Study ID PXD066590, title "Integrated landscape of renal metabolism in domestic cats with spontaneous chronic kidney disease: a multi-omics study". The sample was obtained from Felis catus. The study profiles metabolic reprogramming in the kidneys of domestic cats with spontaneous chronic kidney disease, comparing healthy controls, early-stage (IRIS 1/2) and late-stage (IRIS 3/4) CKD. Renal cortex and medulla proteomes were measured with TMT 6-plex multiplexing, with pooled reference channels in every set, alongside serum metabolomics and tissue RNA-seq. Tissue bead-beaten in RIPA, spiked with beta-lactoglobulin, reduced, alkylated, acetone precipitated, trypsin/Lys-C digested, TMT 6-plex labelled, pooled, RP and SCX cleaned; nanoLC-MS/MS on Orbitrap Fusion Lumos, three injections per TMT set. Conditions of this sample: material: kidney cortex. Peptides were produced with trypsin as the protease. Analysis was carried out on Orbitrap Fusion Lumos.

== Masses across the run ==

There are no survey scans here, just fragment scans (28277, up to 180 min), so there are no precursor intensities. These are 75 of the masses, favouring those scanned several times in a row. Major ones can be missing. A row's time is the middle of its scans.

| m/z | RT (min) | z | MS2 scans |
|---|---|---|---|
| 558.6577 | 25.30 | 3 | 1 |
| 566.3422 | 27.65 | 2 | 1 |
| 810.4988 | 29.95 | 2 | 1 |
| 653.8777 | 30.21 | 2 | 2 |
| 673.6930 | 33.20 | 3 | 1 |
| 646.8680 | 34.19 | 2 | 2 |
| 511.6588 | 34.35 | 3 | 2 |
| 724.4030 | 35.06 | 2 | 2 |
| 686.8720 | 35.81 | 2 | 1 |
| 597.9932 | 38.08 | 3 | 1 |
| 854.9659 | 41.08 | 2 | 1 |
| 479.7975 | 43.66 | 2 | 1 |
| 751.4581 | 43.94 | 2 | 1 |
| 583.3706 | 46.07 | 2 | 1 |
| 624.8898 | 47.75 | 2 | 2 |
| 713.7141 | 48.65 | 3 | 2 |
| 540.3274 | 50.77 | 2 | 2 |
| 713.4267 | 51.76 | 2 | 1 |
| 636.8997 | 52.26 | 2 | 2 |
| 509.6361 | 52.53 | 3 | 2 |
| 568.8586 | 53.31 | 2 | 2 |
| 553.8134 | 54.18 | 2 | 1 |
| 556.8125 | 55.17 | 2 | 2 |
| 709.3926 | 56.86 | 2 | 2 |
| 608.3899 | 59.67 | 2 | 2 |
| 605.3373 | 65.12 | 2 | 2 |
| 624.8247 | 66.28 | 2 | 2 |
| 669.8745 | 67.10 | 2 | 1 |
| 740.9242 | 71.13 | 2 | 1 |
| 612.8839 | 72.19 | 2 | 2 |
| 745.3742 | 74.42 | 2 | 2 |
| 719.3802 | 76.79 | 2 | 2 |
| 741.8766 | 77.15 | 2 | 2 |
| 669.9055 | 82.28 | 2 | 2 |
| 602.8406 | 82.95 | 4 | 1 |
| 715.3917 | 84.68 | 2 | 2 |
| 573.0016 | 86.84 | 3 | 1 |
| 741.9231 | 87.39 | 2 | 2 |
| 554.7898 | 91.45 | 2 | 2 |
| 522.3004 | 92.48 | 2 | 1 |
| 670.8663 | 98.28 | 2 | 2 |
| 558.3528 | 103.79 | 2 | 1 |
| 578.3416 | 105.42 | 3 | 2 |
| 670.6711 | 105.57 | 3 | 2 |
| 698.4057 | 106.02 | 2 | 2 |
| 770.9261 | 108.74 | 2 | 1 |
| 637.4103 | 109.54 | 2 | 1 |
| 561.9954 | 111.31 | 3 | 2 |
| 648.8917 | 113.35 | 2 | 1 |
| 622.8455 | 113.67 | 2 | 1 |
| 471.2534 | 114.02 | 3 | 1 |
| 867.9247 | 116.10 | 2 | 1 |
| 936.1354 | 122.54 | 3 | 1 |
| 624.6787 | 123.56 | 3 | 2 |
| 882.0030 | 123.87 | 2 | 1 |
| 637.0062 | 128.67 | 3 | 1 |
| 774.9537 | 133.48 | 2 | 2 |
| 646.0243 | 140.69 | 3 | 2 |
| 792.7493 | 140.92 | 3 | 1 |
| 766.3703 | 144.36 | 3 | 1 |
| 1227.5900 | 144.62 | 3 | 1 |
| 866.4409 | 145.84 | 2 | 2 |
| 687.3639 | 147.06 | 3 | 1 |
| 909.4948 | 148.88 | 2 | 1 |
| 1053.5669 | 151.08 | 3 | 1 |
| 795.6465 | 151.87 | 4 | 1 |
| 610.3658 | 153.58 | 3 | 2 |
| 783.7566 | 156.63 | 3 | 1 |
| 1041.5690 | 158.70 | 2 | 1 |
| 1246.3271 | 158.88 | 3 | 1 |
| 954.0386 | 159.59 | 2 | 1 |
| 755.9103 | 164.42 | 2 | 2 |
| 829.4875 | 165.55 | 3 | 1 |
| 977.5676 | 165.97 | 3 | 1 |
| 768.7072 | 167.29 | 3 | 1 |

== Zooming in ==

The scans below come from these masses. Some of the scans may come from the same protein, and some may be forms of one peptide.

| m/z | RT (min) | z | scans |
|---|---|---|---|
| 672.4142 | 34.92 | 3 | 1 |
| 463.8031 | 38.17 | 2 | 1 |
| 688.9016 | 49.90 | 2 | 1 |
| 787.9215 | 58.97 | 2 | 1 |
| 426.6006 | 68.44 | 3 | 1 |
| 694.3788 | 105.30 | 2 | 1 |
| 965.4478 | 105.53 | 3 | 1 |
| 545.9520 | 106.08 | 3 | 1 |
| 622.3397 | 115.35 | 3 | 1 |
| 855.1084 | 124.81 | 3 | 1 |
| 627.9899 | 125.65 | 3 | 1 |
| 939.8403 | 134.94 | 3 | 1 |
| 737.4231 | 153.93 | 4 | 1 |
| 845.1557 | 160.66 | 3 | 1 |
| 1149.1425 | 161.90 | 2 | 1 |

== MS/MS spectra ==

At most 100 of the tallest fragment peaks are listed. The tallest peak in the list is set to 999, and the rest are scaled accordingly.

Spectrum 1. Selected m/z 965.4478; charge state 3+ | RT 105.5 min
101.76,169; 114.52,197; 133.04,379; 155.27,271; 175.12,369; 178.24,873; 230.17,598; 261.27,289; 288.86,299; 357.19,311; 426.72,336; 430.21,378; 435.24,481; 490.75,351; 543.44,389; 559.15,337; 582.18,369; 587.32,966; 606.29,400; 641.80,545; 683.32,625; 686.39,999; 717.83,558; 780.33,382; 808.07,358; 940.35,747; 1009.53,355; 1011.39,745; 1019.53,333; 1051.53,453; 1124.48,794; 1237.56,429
Marked peaks: none
Suggested sequence: no confident match

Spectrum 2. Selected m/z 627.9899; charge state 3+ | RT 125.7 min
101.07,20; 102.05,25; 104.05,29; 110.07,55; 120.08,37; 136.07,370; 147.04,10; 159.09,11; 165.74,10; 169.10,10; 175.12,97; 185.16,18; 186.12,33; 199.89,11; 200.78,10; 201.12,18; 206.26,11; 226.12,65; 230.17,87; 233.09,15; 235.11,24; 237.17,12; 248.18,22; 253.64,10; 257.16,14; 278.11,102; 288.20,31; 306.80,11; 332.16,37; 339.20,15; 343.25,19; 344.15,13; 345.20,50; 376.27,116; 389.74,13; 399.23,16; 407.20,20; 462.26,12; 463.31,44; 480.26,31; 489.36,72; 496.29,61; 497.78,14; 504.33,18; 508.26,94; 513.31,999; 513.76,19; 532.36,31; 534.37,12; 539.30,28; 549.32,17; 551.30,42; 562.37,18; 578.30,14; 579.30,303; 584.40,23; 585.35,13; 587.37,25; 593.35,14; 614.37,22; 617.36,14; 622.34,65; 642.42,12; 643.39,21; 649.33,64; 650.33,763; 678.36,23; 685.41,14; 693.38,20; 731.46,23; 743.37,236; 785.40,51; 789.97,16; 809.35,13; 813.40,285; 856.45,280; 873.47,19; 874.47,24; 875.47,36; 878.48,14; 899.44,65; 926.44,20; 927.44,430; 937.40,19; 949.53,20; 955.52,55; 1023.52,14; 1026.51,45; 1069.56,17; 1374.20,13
Marked peaks:
y1: 175.12
y2: 288.20
y4: 513.31
y4^2: 257.16
y6: 743.37
y7: 856.45
y8: 955.52
y9: 1069.56
b1: 345.20
b2: 508.26
b3: 579.30
b4: 650.33
b5: 813.40
b6: 927.44
b7: 1026.51
y3-NH3: 399.23
y4-NH3: 496.29
a2: 480.26
a3: 551.30
a4: 622.34
a5: 785.40
a6: 899.44
PQ internal: 226.12
YA internal: 235.11
YN internal: 278.11
PQL internal: 339.20
LDD internal: 344.15
Imm-Q: 101.07
Imm-Y: 136.07
whole tag: 230.17
Suggested sequence: (+229.16)-DYAAYNVLDDPQLR
Posterior probability: 0.99
From: Glutaredoxin 5 (GLRX5, A0ABI7XGU3)

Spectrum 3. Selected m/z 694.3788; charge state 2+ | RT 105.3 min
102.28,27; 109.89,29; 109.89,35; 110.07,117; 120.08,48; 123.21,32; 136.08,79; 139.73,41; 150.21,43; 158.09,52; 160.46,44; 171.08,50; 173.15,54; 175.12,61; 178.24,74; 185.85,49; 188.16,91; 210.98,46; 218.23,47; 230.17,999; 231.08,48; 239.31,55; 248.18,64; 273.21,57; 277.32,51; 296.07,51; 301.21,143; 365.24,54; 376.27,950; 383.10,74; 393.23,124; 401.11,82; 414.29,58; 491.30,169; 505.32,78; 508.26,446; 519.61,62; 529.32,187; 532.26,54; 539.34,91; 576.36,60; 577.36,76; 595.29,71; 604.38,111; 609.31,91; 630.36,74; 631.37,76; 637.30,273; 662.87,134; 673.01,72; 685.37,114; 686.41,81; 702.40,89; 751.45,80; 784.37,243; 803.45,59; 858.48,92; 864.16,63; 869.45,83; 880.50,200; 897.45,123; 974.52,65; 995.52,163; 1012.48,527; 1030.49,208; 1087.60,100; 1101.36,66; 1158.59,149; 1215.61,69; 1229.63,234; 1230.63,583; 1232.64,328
Marked peaks:
y1: 376.27
y2: 491.30
y3: 604.38
y4: 751.45
y5: 880.50
y6: 995.52
b1: 393.23
b2: 508.26
b3: 637.30
b4: 784.37
b5: 897.45
b6: 1012.48
a1: 365.24
a3: 609.31
a5: 869.45
precursor-H2O^2: 685.37
Imm-F: 120.08
Imm-Y: 136.08
whole tag: 230.17
Suggested sequence: (+229.16)-YDEFIDK(+229.16)
Posterior probability: 0.99
From: Calmodulin like 4 (CALML4, A0ABI8AD92)

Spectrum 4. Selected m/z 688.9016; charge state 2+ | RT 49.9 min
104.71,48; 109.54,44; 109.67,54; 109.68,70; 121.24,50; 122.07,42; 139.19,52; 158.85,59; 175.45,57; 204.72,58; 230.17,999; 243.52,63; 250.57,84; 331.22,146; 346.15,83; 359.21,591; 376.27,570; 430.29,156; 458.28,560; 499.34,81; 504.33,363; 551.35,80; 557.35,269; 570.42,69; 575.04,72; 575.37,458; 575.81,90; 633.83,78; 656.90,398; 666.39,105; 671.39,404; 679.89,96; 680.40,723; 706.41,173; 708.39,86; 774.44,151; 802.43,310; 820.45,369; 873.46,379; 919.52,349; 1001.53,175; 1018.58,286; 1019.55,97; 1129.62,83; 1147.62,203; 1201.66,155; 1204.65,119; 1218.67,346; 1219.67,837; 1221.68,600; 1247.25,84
Marked peaks:
y1: 376.27
y2: 504.33
y3: 575.37
y4: 706.41
y5: 820.45
y6: 919.52
y7: 1018.58
b1: 359.21
b2: 458.28
b3: 557.35
b4: 671.39
b5: 802.43
b6: 873.46
b7: 1001.53
a1: 331.22
a2: 430.29
a5: 774.44
precursor-H2O^2: 679.89
whole tag: 230.17
Suggested sequence: (+229.16)-EVVNMAQK(+229.16)
Posterior probability: 0.99
From: glutathione transferase (GSTA4, A0ABI7YEF1)

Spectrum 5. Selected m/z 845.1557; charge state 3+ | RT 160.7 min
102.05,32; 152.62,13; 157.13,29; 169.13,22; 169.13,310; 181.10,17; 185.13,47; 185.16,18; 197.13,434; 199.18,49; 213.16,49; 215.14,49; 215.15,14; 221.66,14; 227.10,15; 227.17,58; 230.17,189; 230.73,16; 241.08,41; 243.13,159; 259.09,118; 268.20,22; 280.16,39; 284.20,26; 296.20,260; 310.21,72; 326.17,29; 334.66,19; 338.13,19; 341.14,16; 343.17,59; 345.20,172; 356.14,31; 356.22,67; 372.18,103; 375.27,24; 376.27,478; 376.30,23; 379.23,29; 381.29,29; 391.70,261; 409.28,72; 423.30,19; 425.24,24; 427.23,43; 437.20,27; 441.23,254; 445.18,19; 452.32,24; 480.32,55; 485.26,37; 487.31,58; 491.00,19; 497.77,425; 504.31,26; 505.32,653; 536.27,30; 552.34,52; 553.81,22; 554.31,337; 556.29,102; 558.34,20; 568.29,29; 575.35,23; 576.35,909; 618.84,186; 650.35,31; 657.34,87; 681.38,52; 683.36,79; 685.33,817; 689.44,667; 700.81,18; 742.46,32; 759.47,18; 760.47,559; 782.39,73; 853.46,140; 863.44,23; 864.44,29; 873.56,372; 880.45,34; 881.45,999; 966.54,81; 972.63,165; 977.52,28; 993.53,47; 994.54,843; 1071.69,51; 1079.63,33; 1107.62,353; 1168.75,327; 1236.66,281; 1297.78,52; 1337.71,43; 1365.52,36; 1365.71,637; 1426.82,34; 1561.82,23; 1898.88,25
Marked peaks:
y1: 376.27
y2: 505.32
y3: 576.35
y4: 689.44
y5: 760.47
y6: 873.56
y7: 972.63
y8: 1071.69
y9: 1168.75
y10: 1297.78
y11: 1426.82
b1: 345.20
b3: 556.29
b4: 685.33
b5: 782.39
b6: 881.45
b7: 994.54
b8: 1107.62
b9: 1236.66
b10: 1365.71
b12: 1561.82
y2-H2O: 487.31
y3-H2O: 558.34
y3-NH3^2: 280.16
y5-H2O: 742.46
b6-H2O: 863.44
b7-NH3: 977.52
a4: 657.34
a6: 853.46
a7: 966.54
a8: 1079.63
a10: 1337.71
LA-CO internal: 157.13
PV-CO internal: 169.13
LA internal: 185.13
VL-CO internal: 185.16
PV internal: 197.13
LL-CO internal: 199.18
VL internal: 213.16
LE-CO internal: 215.14
EP internal: 227.10
LL internal: 227.17
EE-H2O internal: 241.08
LE internal: 243.13
EE internal: 259.09
VLA internal: 284.20
PVV internal: 296.20
PVL internal: 310.21
EPV internal: 326.17
EEP-H2O internal: 338.13
PNE internal: 341.14
EEP internal: 356.14
LLE internal: 356.22
LEE internal: 372.18
PVVL internal: 409.28
PVLL internal: 423.30
EPVV internal: 425.24
PVVLA internal: 480.32
LLEE internal: 485.26
PVLLE internal: 552.34
PNEPVL internal: 650.35
PVLLEE internal: 681.38
Imm-E: 102.05
whole tag: 230.17
Suggested sequence: (+229.16)-DPNEPVLLEEPVVLALAEK(+229.16)
Posterior probability: 0.99
From: Aldo-keto reductase family 1 member A1 (AKR1A1, A0ABI8A0B5)

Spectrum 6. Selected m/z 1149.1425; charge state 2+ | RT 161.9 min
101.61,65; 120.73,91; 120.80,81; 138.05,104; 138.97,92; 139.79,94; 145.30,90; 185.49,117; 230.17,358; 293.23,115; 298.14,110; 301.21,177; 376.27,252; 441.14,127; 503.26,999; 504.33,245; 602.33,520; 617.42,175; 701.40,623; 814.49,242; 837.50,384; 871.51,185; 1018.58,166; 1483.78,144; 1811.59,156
Marked peaks:
y1: 376.27
y2: 504.33
y3: 617.42
y5: 837.50
y11: 1483.78
b1: 301.21
b3: 503.26
b4: 602.33
b5: 701.40
b6: 814.49
b7: 871.51
b8: 1018.58
whole tag: 230.17
Suggested sequence: (+229.16)-ASDVVLGFAELEGYLQK(+229.16)
Posterior probability: 0.99
From: Aldose 1-epimerase (GALM, A0ABI7YSR3)

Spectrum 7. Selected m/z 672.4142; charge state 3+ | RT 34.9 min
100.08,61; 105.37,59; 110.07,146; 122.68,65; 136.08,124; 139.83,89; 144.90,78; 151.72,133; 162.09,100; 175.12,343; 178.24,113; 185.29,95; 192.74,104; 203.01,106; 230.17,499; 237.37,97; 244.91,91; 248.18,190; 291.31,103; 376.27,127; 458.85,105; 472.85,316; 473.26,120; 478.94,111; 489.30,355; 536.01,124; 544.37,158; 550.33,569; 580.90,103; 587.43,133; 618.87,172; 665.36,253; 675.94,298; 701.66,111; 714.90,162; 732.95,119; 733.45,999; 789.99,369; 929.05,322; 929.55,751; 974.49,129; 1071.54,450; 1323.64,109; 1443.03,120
Marked peaks:
y1: 175.12
y4: 550.33
y5: 665.36
y8: 974.49
y9: 1071.54
y10^2: 714.90
b1: 587.43
b2^2: 472.85
b6^2: 675.94
b7^2: 733.45
b8^2: 789.99
Imm-Y: 136.08
whole tag: 230.17
Suggested sequence: (+229.16)-K(+229.16)K(+229.16)PPPDDIYVR
Posterior probability: 0.99
From: glutathione transferase (GSTA4, A0ABI7YEF1)

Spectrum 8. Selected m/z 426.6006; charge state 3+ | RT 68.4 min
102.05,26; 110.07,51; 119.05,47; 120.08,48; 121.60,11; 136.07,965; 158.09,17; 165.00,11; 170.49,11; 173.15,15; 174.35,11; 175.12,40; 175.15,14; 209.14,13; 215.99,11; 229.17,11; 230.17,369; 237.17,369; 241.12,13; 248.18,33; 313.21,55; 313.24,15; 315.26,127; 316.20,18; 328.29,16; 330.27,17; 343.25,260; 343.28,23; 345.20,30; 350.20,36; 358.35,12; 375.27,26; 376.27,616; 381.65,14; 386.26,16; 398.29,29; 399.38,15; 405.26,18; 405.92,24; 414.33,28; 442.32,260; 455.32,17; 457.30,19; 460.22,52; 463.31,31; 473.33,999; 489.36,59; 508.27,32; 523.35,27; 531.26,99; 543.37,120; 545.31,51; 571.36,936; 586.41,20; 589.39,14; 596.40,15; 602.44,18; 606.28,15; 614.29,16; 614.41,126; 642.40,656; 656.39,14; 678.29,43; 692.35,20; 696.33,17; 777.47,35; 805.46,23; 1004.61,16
Marked peaks: none
Suggested sequence: unassigned

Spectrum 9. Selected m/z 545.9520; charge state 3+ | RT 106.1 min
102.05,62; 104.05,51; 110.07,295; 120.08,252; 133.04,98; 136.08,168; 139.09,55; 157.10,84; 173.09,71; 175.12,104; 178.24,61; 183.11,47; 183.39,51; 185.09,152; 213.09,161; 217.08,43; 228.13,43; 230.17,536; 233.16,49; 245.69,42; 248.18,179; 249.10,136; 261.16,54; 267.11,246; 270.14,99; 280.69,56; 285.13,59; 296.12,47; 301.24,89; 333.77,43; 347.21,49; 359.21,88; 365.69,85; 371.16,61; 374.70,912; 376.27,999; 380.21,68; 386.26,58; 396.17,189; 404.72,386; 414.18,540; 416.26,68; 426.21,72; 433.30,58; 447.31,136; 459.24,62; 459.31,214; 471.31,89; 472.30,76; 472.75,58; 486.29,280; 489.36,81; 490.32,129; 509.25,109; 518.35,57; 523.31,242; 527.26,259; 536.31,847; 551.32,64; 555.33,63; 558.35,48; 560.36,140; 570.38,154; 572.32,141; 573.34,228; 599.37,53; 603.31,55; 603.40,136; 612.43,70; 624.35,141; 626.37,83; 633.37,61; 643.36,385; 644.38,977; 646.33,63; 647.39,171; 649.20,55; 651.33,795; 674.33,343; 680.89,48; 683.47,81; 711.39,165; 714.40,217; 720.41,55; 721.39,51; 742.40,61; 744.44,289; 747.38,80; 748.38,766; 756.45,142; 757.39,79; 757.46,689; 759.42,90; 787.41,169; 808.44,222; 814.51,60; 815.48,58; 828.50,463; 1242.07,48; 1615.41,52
Marked peaks:
y1: 376.27
y2: 536.31
y3: 651.33
y4: 748.38
y4^2: 374.70
b2: 267.11
b3: 414.18
b4: 527.26
b5: 674.33
b6: 787.41
y4-H2O^2: 365.69
y6-H2O^2: 472.75
b2-H2O: 249.10
b3-H2O: 396.17
b4-H2O: 509.25
a1: 102.05
a5: 646.33
a6: 759.42
Imm-H: 110.07
Imm-F: 120.08
Imm-C(cam): 133.04
whole tag: 230.17
Suggested sequence: EHFLFLTPDC(+57.02)K(+229.16)
Posterior probability: 0.99
From: Cystatin kininogen-type domain-containing protein (KNG1, A0ABI7ZEX4)

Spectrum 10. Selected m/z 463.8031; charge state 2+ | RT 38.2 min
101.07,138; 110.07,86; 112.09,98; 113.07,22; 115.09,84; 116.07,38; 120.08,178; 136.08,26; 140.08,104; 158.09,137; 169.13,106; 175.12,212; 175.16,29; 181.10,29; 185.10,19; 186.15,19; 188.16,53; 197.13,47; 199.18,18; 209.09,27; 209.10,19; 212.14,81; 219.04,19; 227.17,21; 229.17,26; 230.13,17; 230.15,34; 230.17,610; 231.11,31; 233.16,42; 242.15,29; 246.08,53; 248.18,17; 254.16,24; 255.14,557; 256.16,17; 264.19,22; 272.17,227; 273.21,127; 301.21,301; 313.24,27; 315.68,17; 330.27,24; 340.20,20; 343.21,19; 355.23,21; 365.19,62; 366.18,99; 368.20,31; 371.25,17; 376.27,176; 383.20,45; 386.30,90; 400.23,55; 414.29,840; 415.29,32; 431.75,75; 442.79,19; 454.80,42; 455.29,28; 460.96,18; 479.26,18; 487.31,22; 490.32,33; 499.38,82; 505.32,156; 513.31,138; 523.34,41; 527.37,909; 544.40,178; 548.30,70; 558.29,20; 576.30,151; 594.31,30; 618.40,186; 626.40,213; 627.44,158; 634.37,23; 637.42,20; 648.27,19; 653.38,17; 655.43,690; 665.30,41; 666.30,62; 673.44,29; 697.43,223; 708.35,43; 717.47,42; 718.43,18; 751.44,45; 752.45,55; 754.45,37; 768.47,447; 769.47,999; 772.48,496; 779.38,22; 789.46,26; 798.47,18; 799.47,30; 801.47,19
Marked peaks:
y1: 175.12
y2: 272.17
y3: 343.21
y4: 400.23
y5: 513.31
y6: 626.40
b1: 301.21
b2: 414.29
b3: 527.37
b5: 655.43
y1-NH3: 158.09
y2-H2O: 254.16
y2-NH3: 255.14
y4-NH3: 383.20
b5-H2O: 637.42
a1: 273.21
a2: 386.30
a3: 499.38
a5: 627.44
precursor-H2O^2: 454.80
precursor-NH3^2: 455.29
LL-CO internal: 199.18
LL internal: 227.17
LGA internal: 242.15
LLGA internal: 355.23
Imm-R-NH3: 112.09
whole tag: 230.17
Suggested sequence: (+229.16)-ALLGAPR
Posterior probability: 0.30

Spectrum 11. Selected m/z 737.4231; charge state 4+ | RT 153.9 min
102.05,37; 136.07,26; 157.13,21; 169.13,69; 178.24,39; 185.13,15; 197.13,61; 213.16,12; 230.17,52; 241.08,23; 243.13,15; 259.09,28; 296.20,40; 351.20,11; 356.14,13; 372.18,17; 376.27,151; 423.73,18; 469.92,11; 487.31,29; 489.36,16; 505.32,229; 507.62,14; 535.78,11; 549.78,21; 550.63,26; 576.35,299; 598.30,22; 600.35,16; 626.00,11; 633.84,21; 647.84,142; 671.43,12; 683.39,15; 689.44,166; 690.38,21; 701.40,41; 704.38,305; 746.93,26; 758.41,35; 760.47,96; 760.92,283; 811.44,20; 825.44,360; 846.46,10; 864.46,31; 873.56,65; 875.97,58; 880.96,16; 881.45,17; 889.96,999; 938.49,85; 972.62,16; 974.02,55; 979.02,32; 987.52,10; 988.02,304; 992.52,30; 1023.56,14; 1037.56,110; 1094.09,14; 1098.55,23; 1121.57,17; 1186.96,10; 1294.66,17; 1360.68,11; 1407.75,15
Against scan 5, the neutral mass is about 413.22 Da heavier. Recurring here: that scan's y1, y2, y3, y4, y5, y6 and y7. Moved by the same mass: scan 5's b1 to 758.41 (b4 here), b4 to 1098.55 (b7 here), b6 to 1294.66 (b9 here), b7 to 1407.75 (b10 here).
Marked peaks:
y1: 376.27
y2: 505.32
y3: 576.35
y4: 689.44
y5: 760.47
y6: 873.56
y7: 972.62
b4: 758.41
b7: 1098.55
b7^2: 549.78
b8^2: 598.30
b9: 1294.66
b9^2: 647.84
b10: 1407.75
b10^2: 704.38
b11^2: 760.92
b12^2: 825.44
b13^2: 889.96
b14^2: 938.49
b15^2: 988.02
b16^2: 1037.56
b17^2: 1094.09
y2-H2O: 487.31
y4-H2O: 671.43
b13-H2O^2: 880.96
b13-NH3^2: 881.45
b15-H2O^2: 979.02
LA-CO internal: 157.13
PV-CO internal: 169.13
LA internal: 185.13
PV internal: 197.13
VL internal: 213.16
EE-H2O internal: 241.08
LE internal: 243.13
EE internal: 259.09
PVV internal: 296.20
EEP internal: 356.14
LEE internal: 372.18
Imm-E: 102.05
whole tag: 230.17
Suggested sequence: (+229.16)-AWRDPNEPVLLEEPVVLALAEK(+229.16)
Posterior probability: 0.99
From: Aldo-keto reductase family 1 member A1 (AKR1A1, A0ABI8A0B5)

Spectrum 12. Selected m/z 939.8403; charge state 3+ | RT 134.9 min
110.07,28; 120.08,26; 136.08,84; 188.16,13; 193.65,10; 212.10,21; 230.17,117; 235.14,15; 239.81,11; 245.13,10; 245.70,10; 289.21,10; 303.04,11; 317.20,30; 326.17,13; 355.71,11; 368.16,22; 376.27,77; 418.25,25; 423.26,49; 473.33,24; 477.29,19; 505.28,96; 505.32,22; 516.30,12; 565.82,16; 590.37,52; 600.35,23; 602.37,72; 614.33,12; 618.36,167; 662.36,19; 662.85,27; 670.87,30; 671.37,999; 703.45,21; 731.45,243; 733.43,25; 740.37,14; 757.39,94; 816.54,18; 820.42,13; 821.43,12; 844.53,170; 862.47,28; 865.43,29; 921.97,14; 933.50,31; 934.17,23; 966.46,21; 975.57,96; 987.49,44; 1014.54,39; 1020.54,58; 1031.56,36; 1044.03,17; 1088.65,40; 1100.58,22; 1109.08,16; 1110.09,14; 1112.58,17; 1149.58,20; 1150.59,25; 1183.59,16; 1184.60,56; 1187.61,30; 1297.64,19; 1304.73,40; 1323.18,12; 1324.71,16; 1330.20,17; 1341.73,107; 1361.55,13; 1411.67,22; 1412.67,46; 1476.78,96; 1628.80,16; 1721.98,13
Marked peaks:
y1: 376.27
y2: 505.32
y3: 602.37
y5^2: 423.26
y7: 1031.56
y8^2: 565.82
y10: 1341.73
y10^2: 671.37
y12^2: 757.39
y13: 1628.80
y14^2: 865.43
y15^2: 921.97
y16^2: 987.49
y17^2: 1044.03
y18^2: 1100.58
b1: 317.20
b2: 418.25
b3: 505.28
b4: 618.36
b5: 731.45
b6: 844.53
b7: 975.57
b8: 1088.65
b10: 1304.73
b12: 1476.78
y7-NH3: 1014.54
y9-NH3^2: 614.33
y10-NH3: 1324.71
y10-H2O^2: 662.36
y10-NH3^2: 662.85
b4-H2O: 600.35
a1: 289.21
a3: 477.29
a4: 590.37
a5: 703.45
a6: 816.54
precursor-NH3^3: 934.17
PN internal: 212.10
IM internal: 245.13
whole tag: 230.17
Suggested sequence: (+229.16)-STSIIIMLTDGDPNVGESRPEK(+229.16)
Posterior probability: 0.99
From: Inter-alpha-trypsin inhibitor heavy chain H3 (ITIH3, A0ABI8ADJ3)

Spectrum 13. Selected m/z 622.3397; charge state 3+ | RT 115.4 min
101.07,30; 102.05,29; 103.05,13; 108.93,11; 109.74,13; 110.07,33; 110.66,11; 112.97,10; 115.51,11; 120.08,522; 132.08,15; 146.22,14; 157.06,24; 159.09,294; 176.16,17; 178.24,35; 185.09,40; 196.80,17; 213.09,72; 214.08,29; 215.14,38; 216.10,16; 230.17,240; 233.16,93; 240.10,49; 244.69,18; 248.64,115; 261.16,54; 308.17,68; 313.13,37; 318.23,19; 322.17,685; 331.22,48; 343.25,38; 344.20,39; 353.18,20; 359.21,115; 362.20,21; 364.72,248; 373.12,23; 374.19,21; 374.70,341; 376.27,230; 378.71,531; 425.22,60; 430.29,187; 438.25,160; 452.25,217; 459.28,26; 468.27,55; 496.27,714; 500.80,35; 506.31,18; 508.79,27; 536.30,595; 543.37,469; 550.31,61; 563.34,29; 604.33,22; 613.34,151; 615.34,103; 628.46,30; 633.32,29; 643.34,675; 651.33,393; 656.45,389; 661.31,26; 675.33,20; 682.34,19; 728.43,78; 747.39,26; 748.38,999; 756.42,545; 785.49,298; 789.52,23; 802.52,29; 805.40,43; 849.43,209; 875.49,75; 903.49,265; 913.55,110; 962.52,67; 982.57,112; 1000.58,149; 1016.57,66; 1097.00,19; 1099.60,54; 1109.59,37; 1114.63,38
Compared with scan 9, this peptide measures about 229.16 Da heavier. Shared peaks include scan 9's y1, y2, y3, y4 and y4^2. Moved by the same mass: that scan's b2 to 496.27, b3 to 643.34, b4 to 756.42, b5 to 903.49, b6 to 1016.57.
Marked peaks:
y1: 376.27
y2: 536.30
y3: 651.33
y4: 748.38
y4^2: 374.70
y5: 849.43
y5^2: 425.22
y6: 962.52
y7: 1109.59
b1: 359.21
b2: 496.27
b2^2: 248.64
b3: 643.34
b3^2: 322.17
b4: 756.42
b4^2: 378.71
b5: 903.49
b5^2: 452.25
b6: 1016.57
b6^2: 508.79
y3-H2O: 633.32
b7-H2O: 1099.60
b7-H2O^2: 550.31
a1: 331.22
a2: 468.27
a3: 615.34
a4: 728.43
a5: 875.49
PD-CO internal: 185.09
PD internal: 213.09
LT internal: 215.14
FL-CO internal: 233.16
FL internal: 261.16
FLT-H2O internal: 344.20
FLT internal: 362.20
PDC(+57.02) internal: 373.12
Imm-E: 102.05
Imm-H: 110.07
Imm-F: 120.08
whole tag: 230.17
Suggested sequence: (+229.16)-EHFLFLTPDC(+57.02)K(+229.16)
Posterior probability: 0.99
From: Cystatin kininogen-type domain-containing protein (KNG1, A0ABI7ZEX4)

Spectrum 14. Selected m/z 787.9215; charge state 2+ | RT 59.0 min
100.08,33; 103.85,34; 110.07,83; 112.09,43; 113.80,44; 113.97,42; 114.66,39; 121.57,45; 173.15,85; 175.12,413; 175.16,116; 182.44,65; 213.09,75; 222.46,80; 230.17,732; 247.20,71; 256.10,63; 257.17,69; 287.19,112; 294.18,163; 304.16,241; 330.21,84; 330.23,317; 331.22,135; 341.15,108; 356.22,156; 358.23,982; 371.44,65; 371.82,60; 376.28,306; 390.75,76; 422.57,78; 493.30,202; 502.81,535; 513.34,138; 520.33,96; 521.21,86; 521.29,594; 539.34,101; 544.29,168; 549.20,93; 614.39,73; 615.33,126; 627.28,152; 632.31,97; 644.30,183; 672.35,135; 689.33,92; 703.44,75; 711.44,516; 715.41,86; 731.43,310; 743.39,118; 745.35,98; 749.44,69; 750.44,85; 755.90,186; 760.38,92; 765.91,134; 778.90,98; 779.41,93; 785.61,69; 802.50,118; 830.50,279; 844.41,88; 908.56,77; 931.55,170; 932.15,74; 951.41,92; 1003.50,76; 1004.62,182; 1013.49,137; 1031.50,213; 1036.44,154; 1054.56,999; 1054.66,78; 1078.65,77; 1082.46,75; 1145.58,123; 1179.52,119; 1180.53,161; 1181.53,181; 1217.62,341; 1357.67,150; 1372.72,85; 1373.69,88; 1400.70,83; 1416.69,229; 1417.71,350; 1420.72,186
Marked peaks:
y1: 175.12
y2: 304.16
y5: 644.30
y6: 745.35
y7: 844.41
y9: 1054.56
y10: 1217.62
b1: 358.23
b2: 521.29
b4: 731.43
b5: 830.50
b6: 931.55
y5-NH3: 627.28
a1: 330.23
a2: 493.30
a4: 703.44
a5: 802.50
precursor-NH3^2: 779.41
PNE internal: 341.15
Imm-R-NH3: 112.09
whole tag: 230.17
Suggested sequence: (+229.16)-QYPLVTPNEER
Posterior probability: 0.99
From: Coatomer subunit beta' (COPB2, A0ABI7XSD1)

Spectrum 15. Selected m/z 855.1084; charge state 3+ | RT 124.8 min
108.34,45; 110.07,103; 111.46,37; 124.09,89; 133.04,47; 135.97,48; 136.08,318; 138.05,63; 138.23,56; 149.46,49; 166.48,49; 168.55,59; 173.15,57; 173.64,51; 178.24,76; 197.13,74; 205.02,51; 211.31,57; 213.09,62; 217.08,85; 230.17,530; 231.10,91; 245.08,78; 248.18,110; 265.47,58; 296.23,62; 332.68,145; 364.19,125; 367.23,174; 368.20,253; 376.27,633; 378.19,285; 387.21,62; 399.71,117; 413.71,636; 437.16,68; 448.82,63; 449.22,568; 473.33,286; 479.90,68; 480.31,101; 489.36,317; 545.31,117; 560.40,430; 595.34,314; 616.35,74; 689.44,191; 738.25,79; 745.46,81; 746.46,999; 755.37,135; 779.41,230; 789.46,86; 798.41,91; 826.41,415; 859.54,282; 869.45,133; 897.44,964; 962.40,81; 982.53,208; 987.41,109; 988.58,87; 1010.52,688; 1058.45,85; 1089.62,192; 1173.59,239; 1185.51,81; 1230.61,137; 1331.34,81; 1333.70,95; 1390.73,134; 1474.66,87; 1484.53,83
Marked peaks:
y1: 376.27
y2: 489.36
y3: 560.40
y4: 689.44
y5: 746.46
y6: 859.54
y7: 988.58
y8: 1089.62
y10: 1333.70
y11: 1390.73
b1: 367.23
b2: 480.31
b3: 595.34
b4: 755.37
b4^2: 378.19
b5: 826.41
b5^2: 413.71
b6: 897.44
b6^2: 449.22
b7: 1010.52
b8: 1173.59
b9: 1230.61
a5: 798.41
a6: 869.45
a7: 982.53
ET-H2O internal: 213.09
N(+0.98)E-CO internal: 217.08
ET internal: 231.10
N(+0.98)E internal: 245.08
Imm-H: 110.07
Imm-C(cam): 133.04
Imm-Y: 136.08
whole tag: 230.17
Suggested sequence: (+229.16)-HIDC(+57.02)AAIYGN(+0.98)ETEIGEALK(+229.16)
Posterior probability: 0.95
From: Aldo-keto reductase family 1 member A1 (AKR1A1, A0ABI8A0B5)

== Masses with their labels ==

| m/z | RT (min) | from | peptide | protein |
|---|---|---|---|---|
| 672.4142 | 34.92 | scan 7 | (+229.16)-K(+229.16)K(+229.16)PPPDDIYVR | GSTA4 |
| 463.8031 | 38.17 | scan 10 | (+229.16)-ALLGAPR (only a guess) | - |
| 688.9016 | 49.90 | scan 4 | (+229.16)-EVVNMAQK(+229.16) | GSTA4 |
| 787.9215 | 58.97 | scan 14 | (+229.16)-QYPLVTPNEER | COPB2 |
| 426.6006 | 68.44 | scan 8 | no label | - |
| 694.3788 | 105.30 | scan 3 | (+229.16)-YDEFIDK(+229.16) | CALML4 |
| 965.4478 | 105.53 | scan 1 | no label | - |
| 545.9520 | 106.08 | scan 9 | EHFLFLTPDC(+57.02)K(+229.16) | KNG1 |
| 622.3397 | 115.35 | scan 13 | (+229.16)-EHFLFLTPDC(+57.02)K(+229.16) | KNG1 |
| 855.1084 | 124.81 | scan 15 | (+229.16)-HIDC(+57.02)AAIYGN(+0.98)ETEIGEALK(+229.16) | AKR1A1 |
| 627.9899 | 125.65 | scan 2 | (+229.16)-DYAAYNVLDDPQLR | GLRX5 |
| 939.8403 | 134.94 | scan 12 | (+229.16)-STSIIIMLTDGDPNVGESRPEK(+229.16) | ITIH3 |
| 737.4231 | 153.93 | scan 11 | (+229.16)-AWRDPNEPVLLEEPVVLALAEK(+229.16) | AKR1A1 |
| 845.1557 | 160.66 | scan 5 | (+229.16)-DPNEPVLLEEPVVLALAEK(+229.16) | AKR1A1 |
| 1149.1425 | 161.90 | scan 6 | (+229.16)-ASDVVLGFAELEGYLQK(+229.16) | GALM |

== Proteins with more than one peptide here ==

- Scans 4 and 7: 2 peptides of glutathione transferase (GSTA4, A0ABI7YEF1). These scans cover residues 120-127 and 204-214 of its 222 residues.
- Scans 5, 11 and 15: 3 peptides of Aldo-keto reductase family 1 member A1 (AKR1A1, A0ABI8A0B5). These scans cover residues 43-61 and 219-240 of its 325 residues.